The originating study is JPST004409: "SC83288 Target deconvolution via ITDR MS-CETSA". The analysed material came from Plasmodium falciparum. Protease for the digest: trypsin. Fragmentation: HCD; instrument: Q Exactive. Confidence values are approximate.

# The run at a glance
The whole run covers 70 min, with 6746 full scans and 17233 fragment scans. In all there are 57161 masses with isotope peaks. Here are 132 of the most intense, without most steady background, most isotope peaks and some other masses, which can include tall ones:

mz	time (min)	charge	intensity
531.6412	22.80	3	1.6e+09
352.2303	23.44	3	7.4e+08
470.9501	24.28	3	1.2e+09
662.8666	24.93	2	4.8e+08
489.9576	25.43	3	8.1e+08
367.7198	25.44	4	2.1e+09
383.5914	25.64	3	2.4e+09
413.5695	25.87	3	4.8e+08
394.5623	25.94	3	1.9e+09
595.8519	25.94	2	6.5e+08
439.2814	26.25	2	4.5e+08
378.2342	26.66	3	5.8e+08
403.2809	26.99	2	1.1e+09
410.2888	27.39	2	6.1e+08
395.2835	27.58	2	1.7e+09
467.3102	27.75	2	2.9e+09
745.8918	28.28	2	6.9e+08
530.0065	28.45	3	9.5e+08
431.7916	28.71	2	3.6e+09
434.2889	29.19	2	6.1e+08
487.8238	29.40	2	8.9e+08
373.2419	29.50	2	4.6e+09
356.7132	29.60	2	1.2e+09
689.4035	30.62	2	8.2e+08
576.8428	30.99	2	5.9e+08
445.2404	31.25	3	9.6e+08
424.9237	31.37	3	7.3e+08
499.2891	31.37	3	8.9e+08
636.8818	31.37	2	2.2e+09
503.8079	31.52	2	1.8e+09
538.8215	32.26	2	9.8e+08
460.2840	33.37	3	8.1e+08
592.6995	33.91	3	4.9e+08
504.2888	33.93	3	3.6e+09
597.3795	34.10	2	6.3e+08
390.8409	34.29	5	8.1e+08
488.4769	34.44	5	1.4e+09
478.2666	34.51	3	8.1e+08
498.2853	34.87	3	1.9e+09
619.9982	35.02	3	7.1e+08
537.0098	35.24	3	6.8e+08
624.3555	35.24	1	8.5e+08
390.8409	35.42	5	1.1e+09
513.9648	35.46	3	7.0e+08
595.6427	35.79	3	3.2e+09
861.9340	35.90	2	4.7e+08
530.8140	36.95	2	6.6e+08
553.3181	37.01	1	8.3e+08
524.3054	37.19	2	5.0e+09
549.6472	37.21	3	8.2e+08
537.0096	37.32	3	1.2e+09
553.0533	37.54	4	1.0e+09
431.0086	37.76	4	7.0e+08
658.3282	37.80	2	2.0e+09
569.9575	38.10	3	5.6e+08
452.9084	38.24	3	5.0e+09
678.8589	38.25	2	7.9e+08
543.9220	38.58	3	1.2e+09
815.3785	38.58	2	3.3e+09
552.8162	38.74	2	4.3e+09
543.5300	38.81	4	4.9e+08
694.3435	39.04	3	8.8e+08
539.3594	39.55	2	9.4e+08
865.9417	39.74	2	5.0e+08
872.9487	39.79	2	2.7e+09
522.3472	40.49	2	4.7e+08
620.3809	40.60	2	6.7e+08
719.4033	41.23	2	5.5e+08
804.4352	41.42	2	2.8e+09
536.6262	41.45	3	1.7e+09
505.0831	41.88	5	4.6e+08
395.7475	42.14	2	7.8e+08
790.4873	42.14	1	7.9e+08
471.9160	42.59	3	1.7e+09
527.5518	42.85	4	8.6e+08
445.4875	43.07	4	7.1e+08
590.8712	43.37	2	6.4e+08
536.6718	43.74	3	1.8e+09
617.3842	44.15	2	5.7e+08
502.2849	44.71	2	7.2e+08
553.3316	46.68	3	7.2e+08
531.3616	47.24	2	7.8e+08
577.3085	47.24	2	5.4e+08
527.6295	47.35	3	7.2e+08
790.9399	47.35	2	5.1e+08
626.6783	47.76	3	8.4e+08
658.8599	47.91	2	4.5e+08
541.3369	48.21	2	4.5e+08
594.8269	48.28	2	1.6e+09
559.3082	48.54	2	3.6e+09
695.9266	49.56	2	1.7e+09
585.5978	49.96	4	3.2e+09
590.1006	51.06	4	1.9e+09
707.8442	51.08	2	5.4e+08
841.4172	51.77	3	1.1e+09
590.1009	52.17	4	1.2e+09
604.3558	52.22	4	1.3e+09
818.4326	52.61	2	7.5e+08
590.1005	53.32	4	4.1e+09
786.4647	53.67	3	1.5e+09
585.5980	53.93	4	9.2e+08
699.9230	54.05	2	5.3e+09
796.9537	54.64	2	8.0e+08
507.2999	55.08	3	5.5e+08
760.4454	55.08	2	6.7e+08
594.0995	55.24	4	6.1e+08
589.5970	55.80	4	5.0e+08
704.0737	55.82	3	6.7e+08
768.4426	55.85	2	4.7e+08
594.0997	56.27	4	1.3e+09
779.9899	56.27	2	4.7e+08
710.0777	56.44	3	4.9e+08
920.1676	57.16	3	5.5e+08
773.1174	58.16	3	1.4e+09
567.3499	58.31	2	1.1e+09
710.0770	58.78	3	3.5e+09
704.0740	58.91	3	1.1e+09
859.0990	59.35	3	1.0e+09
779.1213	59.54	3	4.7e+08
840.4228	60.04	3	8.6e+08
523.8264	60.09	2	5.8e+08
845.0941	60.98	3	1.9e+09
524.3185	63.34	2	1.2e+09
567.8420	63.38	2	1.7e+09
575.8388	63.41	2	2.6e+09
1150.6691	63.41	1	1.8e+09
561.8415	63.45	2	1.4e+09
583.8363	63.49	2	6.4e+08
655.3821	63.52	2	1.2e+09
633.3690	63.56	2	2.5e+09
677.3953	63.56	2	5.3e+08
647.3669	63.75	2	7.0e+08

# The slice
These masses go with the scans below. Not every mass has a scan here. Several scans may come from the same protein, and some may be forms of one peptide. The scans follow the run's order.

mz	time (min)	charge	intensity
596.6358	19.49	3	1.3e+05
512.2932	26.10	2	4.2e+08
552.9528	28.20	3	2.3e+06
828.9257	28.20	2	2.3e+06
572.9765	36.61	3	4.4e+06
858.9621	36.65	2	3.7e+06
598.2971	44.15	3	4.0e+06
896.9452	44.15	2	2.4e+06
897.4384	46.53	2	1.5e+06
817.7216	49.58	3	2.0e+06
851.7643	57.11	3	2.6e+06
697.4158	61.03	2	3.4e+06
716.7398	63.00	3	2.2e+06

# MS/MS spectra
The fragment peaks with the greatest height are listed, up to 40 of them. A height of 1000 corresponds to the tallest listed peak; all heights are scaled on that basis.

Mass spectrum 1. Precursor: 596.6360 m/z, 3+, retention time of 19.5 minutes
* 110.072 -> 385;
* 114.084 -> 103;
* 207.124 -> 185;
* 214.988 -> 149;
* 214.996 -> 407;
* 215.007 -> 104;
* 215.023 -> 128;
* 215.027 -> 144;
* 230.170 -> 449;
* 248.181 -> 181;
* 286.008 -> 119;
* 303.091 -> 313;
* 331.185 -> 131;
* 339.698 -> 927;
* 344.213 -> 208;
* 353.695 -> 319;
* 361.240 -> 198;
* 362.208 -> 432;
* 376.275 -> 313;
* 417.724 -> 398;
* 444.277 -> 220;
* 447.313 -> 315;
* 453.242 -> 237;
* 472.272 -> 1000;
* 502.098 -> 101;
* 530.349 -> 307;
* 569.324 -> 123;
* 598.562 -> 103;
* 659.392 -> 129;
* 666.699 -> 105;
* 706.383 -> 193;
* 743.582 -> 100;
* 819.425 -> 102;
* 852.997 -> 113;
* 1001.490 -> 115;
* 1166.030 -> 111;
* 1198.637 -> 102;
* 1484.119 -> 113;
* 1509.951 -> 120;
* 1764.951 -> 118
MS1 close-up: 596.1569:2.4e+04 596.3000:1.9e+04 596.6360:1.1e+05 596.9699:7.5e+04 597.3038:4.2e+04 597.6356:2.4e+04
Marked peaks: 110.072: immonium H | 230.170: cleaved tag | 344.213: b1 | 353.695: b4²⁺ | 376.275: y1 | 417.724: b5²⁺ | 444.277: a2 | 447.313: y2 | 453.242: b6²⁺ | 472.272: b2 | 530.349: y3-CH4SO | 569.324: b3 | 659.392: y4-CH4SO | 706.383: b4 | 819.425: y5-CH4SO
Peptide call: [TMT6plex]-NQPHQAC[Carbamidomethyl]EM[Oxidation]AK[TMT6plex]
Match confidence: 0.99

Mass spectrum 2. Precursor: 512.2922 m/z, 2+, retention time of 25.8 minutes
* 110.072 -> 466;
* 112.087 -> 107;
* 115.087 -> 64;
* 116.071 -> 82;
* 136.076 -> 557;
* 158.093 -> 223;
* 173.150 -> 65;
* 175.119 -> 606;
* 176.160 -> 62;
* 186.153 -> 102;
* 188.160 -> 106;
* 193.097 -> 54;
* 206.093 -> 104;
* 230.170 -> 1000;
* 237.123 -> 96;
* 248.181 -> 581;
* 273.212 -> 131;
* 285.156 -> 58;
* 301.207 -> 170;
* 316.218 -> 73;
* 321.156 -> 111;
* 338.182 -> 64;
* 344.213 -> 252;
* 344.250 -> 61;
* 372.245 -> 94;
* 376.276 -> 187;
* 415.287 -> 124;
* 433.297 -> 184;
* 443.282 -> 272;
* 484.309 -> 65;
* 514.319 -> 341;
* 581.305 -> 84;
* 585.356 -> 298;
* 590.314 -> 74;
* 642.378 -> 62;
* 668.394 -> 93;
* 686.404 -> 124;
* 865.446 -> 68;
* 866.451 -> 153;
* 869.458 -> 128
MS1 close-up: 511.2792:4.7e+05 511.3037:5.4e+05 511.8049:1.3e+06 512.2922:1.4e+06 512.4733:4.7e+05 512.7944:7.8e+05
Marked peaks: 112.087: immonium R-NH3 | 136.076: immonium Y | 158.093: y1-NH3 | 175.119: y1 | 230.170: cleaved tag | 316.218: a1 | 321.156: y2-NH3 | 338.182: y2 | 344.213: b1 | 415.287: a2 | 443.282: b2 | 514.319: b3 | 581.305: y5 | 585.356: b4 | 668.394: b5-H2O | 686.404: b5
Peptide call: [TMT6plex]-NVAATYR
Match confidence: 0.99

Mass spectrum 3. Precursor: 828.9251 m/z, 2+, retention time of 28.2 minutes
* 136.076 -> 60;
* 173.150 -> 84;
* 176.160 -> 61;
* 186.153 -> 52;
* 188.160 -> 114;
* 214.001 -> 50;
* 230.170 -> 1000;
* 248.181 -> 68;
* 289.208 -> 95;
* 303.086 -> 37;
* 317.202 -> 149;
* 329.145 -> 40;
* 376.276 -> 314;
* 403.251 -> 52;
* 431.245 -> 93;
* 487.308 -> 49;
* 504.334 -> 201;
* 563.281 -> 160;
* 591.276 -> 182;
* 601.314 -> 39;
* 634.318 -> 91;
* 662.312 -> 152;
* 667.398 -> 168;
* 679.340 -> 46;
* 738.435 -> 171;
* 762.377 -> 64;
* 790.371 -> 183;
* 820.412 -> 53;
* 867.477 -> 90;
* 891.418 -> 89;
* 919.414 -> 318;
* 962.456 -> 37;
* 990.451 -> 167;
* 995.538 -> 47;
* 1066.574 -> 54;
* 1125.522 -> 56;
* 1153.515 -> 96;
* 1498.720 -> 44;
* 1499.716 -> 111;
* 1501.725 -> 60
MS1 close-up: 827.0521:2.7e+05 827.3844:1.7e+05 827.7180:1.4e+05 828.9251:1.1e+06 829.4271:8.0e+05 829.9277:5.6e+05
Marked peaks: 136.076: immonium Y | 230.170: cleaved tag | 289.208: a1 | 317.202: b1 | 329.145: int(AQE) | 376.276: y1 | 403.251: a2 | 431.245: b2 | 487.308: y2-NH3 | 504.334: y2 | 563.281: a3 | 591.276: b3 | 634.318: a4 | 662.312: b4 | 667.398: y3 | 738.435: y4 | 762.377: a5 | 790.371: b5 | 820.412: p-NH3²⁺ | 867.477: y5 | 891.418: a6 | 919.414: b6 | 962.456: a7 | 990.451: b7 | 995.538: y6 | 1066.574: y7 | 1125.522: a8 | 1153.515: b8
Peptide call: [TMT6plex]-SNC[Carbamidomethyl]AQEAYQK[TMT6plex]
Match confidence: 0.99

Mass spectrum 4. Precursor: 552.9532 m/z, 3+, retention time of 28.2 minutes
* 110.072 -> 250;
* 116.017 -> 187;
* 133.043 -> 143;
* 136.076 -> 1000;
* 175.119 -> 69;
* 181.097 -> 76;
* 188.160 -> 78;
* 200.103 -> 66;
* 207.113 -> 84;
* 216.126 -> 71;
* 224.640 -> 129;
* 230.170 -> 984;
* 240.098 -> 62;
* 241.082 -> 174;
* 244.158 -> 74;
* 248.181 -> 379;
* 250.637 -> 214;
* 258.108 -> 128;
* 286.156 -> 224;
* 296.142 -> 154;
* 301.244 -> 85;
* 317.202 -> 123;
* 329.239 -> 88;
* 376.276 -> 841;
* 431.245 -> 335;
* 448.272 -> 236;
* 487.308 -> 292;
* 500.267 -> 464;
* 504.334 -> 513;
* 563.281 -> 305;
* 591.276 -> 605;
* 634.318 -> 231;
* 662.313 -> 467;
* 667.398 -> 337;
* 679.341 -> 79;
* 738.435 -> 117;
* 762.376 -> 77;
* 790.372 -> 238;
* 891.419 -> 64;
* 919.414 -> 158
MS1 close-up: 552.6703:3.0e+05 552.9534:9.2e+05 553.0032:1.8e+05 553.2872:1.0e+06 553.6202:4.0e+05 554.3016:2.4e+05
The same neutral mass as scan 3, at another charge and at about the same time. The peaks in common include that scan's b3, b4, b5, b6, y1, y2, y3 and y4.
Marked peaks: 133.043: immonium C(cam) | 136.076: immonium Y | 200.103: int(AQ) | 230.170: cleaved tag | 240.098: int(QE-H2O) | 244.158: y2-NH3²⁺ | 258.108: int(QE) | 317.202: b1 | 376.276: y1 | 431.245: b2 | 487.308: y2-NH3 | 504.334: y2 | 563.281: a3 | 591.276: b3 | 634.318: a4 | 662.313: b4 | 667.398: y3 | 738.435: y4 | 762.376: a5 | 790.372: b5 | 891.419: a6 | 919.414: b6
Peptide call: [TMT6plex]-SNC[Carbamidomethyl]AQEAYQK[TMT6plex]
Match confidence: 0.99

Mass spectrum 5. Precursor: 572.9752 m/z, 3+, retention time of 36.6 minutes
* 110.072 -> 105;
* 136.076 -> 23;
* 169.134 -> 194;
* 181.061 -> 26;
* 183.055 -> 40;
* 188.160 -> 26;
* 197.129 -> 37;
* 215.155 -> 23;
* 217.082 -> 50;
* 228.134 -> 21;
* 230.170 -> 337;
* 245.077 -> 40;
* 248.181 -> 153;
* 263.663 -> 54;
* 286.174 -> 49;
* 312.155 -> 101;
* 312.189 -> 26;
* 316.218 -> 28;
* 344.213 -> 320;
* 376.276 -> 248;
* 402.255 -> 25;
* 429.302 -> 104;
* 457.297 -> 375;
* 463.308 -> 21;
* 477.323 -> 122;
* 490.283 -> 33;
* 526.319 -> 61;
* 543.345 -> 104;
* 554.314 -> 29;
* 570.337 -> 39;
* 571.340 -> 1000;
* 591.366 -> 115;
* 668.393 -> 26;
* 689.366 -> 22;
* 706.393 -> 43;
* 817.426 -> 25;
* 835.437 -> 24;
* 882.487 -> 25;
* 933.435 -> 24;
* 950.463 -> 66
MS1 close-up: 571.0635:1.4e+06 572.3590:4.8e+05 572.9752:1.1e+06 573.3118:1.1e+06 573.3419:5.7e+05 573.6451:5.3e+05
Marked peaks: 169.134: int(PV-CO) | 197.129: int(PV) | 217.082: int(DE-CO) | 228.134: int(LN) | 230.170: cleaved tag | 245.077: int(DE) | 312.155: int(PVD) | 316.218: a1 | 344.213: b1 | 376.276: y1 | 429.302: a2 | 457.297: b2 | 477.323: y2 | 543.345: a3 | 554.314: b3-NH3 | 571.340: b3 | 591.366: y3 | 668.393: b4 | 689.366: y4-NH3 | 706.393: y4 | 817.426: y5-H2O | 835.437: y5 | 882.487: b6 | 933.435: y6-NH3 | 950.463: y6
Peptide call: [TMT6plex]-NLNPVDEDNTK[TMT6plex]
Match confidence: 0.99

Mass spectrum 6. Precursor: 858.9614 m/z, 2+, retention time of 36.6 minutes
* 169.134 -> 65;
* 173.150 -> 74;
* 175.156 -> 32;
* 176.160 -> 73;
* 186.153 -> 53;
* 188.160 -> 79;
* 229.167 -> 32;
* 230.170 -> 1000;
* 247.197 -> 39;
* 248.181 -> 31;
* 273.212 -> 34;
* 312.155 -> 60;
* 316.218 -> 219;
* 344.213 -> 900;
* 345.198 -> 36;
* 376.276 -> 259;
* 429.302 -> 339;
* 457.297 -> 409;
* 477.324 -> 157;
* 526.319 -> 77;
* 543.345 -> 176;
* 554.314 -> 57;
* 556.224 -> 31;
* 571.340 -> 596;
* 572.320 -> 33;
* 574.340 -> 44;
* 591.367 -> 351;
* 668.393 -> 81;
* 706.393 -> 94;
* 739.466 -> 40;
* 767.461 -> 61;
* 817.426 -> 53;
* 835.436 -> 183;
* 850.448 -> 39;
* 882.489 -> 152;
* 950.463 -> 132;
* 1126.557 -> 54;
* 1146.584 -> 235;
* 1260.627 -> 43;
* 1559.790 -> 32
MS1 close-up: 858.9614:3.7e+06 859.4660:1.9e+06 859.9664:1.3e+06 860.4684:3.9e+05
The same neutral mass as scan 5, at another charge and at about the same time. Shared peaks include scan 5's b4, b6, y1, y2, y3, y4, y5 and y6.
Marked peaks: 230.170: cleaved tag | 312.155: int(PVD) | 316.218: a1 | 344.213: b1 | 376.276: y1 | 429.302: a2 | 457.297: b2 | 477.324: y2 | 543.345: a3 | 554.314: b3-NH3 | 556.224: int(PVDED) | 571.340: b3 | 574.340: y3-NH3 | 591.367: y3 | 668.393: b4 | 706.393: y4 | 739.466: a5 | 767.461: b5 | 817.426: y5-H2O | 835.436: y5 | 850.448: p-NH3²⁺ | 882.489: b6 | 950.463: y6 | 1126.557: b8 | 1146.584: y8 | 1260.627: y9
Peptide call: [TMT6plex]-NLNPVDEDNTK[TMT6plex]
Match confidence: 0.99

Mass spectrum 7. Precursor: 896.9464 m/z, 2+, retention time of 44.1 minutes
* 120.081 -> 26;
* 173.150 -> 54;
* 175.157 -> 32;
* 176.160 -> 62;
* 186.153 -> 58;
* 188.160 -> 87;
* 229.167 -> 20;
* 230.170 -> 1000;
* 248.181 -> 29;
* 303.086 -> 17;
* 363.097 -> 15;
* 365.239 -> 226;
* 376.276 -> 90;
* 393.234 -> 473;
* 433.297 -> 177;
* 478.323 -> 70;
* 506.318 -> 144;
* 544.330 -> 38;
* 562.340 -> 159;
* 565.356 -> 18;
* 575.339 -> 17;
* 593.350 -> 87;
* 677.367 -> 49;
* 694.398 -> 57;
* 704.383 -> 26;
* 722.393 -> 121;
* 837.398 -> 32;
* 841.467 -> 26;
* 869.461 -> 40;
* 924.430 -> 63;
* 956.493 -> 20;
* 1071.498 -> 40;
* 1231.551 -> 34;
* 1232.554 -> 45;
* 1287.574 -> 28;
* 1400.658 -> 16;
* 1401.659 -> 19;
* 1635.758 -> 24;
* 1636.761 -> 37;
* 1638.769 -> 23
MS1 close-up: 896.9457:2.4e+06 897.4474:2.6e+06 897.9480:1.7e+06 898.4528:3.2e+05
Marked peaks: 120.081: immonium F | 230.170: cleaved tag | 363.097: int(SC[Carbamidomethyl]D) | 365.239: a1 | 376.276: y1 | 393.234: b1 | 433.297: y2 | 478.323: a2 | 506.318: b2 | 544.330: y3-H2O | 562.340: y3 | 565.356: a3 | 575.339: b3-H2O | 593.350: b3 | 677.367: y4 | 694.398: a4 | 704.383: b4-H2O | 722.393: b4 | 837.398: y5 | 841.467: a5 | 869.461: b5 | 924.430: y6 | 956.493: b6 | 1071.498: y7 | 1231.551: b8 | 1232.554: b8 isotope | 1287.574: y9 | 1400.658: y10 | 1401.659: y10 isotope
Peptide call: [TMT6plex]-YISEFSC[Carbamidomethyl]DEGK[TMT6plex]
Match confidence: 0.99

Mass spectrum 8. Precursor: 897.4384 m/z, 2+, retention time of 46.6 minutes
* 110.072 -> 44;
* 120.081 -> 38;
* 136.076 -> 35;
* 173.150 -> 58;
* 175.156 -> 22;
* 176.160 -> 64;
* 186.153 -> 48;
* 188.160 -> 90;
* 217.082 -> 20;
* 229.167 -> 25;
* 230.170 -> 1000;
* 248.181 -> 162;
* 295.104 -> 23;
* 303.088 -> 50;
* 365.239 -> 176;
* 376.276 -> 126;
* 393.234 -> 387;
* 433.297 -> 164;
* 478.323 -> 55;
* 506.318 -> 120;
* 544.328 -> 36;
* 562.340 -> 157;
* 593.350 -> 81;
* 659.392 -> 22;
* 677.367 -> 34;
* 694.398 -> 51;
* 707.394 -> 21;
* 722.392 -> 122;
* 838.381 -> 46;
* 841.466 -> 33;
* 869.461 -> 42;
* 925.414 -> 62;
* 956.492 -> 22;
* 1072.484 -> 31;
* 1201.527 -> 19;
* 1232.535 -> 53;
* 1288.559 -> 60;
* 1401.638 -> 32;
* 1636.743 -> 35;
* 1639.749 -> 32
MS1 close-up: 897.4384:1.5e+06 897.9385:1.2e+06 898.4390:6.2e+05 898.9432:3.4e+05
Marked peaks: 120.081: immonium F | 136.076: immonium Y | 217.082: int(SE) | 230.170: cleaved tag | 365.239: a1 | 376.276: y1 | 393.234: b1 | 433.297: y2 | 478.323: a2 | 506.318: b2 | 544.328: y3-H2O | 562.340: y3 | 593.350: b3 | 677.367: y4 | 694.398: a4 | 722.392: b4 | 841.466: a5 | 869.461: b5 | 956.492: b6
Peptide call: [TMT6plex]-YISEFSC[Carbamidomethyl]DEGK[TMT6plex] selected as M+1
Match confidence: 0.90

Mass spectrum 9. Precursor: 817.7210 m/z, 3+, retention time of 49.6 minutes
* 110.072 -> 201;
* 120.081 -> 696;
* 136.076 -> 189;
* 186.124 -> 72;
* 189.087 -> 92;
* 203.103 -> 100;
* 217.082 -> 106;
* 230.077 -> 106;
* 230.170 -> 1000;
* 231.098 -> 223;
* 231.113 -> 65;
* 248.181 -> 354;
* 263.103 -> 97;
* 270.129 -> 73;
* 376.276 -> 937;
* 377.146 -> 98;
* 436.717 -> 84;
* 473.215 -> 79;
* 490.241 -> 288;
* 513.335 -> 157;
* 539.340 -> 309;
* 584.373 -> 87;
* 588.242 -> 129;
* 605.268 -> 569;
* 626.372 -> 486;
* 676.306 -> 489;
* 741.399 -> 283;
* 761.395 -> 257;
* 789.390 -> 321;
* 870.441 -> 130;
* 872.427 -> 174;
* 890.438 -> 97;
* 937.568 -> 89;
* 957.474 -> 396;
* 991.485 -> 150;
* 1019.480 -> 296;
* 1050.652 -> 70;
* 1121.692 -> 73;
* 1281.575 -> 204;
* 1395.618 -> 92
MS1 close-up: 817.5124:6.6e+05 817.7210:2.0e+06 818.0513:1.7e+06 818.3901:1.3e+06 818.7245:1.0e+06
Marked peaks: 120.081: immonium F | 136.076: immonium Y | 189.087: int(SE-CO) | 203.103: int(TE-CO) | 217.082: int(SE) | 230.077: int(DN) | 230.170: cleaved tag | 231.098: int(TE) | 263.103: int(FD) | 376.276: y1 | 377.146: int(FDN) | 436.717: b8-H2O²⁺ | 473.215: b4-NH3 | 490.241: b4 | 539.340: y2 | 588.242: b5-NH3 | 605.268: b5 | 626.372: y3 | 676.306: b6 | 741.399: y4 | 761.395: a7 | 789.390: b7 | 870.441: y5 | 872.427: b8-H2O | 890.438: b8 | 957.474: y6 | 991.485: a9 | 1019.480: b9 | 1281.575: b11 | 1395.618: b12
Peptide call: RAFDDAITEFDNVSEDSYK[TMT6plex]
Match confidence: 0.99

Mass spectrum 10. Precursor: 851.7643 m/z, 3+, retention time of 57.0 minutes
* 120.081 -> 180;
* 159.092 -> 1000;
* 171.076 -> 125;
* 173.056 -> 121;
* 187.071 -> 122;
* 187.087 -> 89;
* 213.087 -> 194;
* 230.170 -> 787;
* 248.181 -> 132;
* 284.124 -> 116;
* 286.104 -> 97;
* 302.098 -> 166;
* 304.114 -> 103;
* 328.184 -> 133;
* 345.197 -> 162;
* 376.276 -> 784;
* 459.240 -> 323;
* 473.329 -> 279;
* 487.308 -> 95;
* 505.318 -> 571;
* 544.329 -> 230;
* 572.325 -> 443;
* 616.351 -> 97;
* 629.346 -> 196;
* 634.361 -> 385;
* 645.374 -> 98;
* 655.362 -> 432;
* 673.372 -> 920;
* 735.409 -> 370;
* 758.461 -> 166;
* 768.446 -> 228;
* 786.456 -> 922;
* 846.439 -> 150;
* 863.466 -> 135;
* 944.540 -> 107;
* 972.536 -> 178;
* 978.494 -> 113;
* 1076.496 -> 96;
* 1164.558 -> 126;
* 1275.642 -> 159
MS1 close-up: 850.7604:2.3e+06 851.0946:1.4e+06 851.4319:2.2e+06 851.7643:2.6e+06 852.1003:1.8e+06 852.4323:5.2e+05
Marked peaks: 159.092: immonium W | 173.056: int(GD) | 187.071: int(Q[Deamidated]G) | 230.170: cleaved tag | 286.104: int(TSD-H2O) | 302.098: int(Q[Deamidated]GD) | 304.114: int(TSD) | 345.197: b1 | 376.276: y1 | 459.240: b2 | 487.308: y2-H2O | 505.318: y2 | 544.329: a3 | 572.325: b3 | 616.351: y3-H2O | 634.361: y3 | 645.374: a4 | 655.362: b4-H2O | 673.372: b4 | 735.409: y4 | 758.461: a5 | 768.446: b5-H2O | 786.456: b5 | 846.439: y5-NH3 | 863.466: y5 | 944.540: a6 | 972.536: b6 | 978.494: y6 | 1164.558: y8 | 1275.642: b9
Peptide call: [TMT6plex]-DNLTLWTSDLQ[Deamidated]GDQTEEK[TMT6plex] selected as M+1
Match confidence: 0.90

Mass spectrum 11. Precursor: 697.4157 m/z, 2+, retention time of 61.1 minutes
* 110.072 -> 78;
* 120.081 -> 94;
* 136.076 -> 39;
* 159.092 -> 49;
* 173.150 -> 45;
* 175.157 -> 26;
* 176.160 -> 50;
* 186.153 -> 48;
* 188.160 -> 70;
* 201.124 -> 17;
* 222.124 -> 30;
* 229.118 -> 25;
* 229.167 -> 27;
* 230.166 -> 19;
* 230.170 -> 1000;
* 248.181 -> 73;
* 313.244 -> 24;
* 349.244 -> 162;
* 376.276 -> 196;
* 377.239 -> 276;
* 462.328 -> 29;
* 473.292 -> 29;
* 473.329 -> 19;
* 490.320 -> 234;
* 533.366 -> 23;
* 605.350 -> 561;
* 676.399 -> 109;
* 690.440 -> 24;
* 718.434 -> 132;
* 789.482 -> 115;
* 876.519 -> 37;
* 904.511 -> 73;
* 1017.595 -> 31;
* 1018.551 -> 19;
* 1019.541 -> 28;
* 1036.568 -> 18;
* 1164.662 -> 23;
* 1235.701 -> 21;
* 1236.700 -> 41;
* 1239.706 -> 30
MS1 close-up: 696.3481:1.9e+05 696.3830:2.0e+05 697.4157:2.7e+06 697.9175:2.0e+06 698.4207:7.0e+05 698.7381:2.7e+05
Marked peaks: 110.072: immonium H | 120.081: immonium F | 136.076: immonium Y | 201.124: int(ID-CO) | 229.118: int(ID) | 230.170: cleaved tag | 349.244: a1 | 376.276: y1 | 377.239: b1 | 462.328: a2 | 490.320: b2 | 605.350: b3 | 676.399: y3 | 690.440: a4 | 718.434: b4 | 789.482: y4 | 904.511: y5 | 1017.595: y6 | 1018.551: b6
Peptide call: [TMT6plex]-FIDIYHK[TMT6plex]
Match confidence: 0.75

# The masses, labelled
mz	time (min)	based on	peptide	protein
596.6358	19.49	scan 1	[TMT6plex]-NQPHQAC[Carbamidomethyl]EM[Oxidation]AK[TMT6plex]	14-3-3I
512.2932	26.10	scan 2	[TMT6plex]-NVAATYR	14-3-3I
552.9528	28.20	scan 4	[TMT6plex]-SNC[Carbamidomethyl]AQEAYQK[TMT6plex]	14-3-3I
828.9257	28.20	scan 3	[TMT6plex]-SNC[Carbamidomethyl]AQEAYQK[TMT6plex]	14-3-3I
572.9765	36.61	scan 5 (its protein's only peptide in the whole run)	[TMT6plex]-NLNPVDEDNTK[TMT6plex]	HSP90 co-chaperone p23 (Q8I2N9) (rests on one peptide)
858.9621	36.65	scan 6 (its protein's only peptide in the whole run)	[TMT6plex]-NLNPVDEDNTK[TMT6plex]	HSP90 co-chaperone p23 (Q8I2N9) (rests on one peptide)
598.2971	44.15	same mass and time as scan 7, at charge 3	[TMT6plex]-YISEFSC[Carbamidomethyl]DEGK[TMT6plex]	14-3-3I
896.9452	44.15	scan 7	[TMT6plex]-YISEFSC[Carbamidomethyl]DEGK[TMT6plex]	14-3-3I
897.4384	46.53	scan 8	[TMT6plex]-YISEFSC[Carbamidomethyl]DEGK[TMT6plex] selected as M+1	14-3-3I
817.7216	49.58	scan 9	RAFDDAITEFDNVSEDSYK[TMT6plex]	14-3-3I
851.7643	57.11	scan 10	[TMT6plex]-DNLTLWTSDLQ[Deamidated]GDQTEEK[TMT6plex] selected as M+1	14-3-3I
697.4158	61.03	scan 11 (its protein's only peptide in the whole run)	[TMT6plex]-FIDIYHK[TMT6plex] (uncertain)	Uncharacterized protein (C0H5D1), if the peptide is right (rests on one peptide)
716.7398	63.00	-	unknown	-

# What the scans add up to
- Scans 1, 2, 3, 4, 7, 8, 9 and 10: 6 peptides of 14-3-3 protein I (14-3-3I, C0H4V6). These scans cover residues 92-98, 143-153, 157-166, 198-227 and 238-255 of its 262 residues.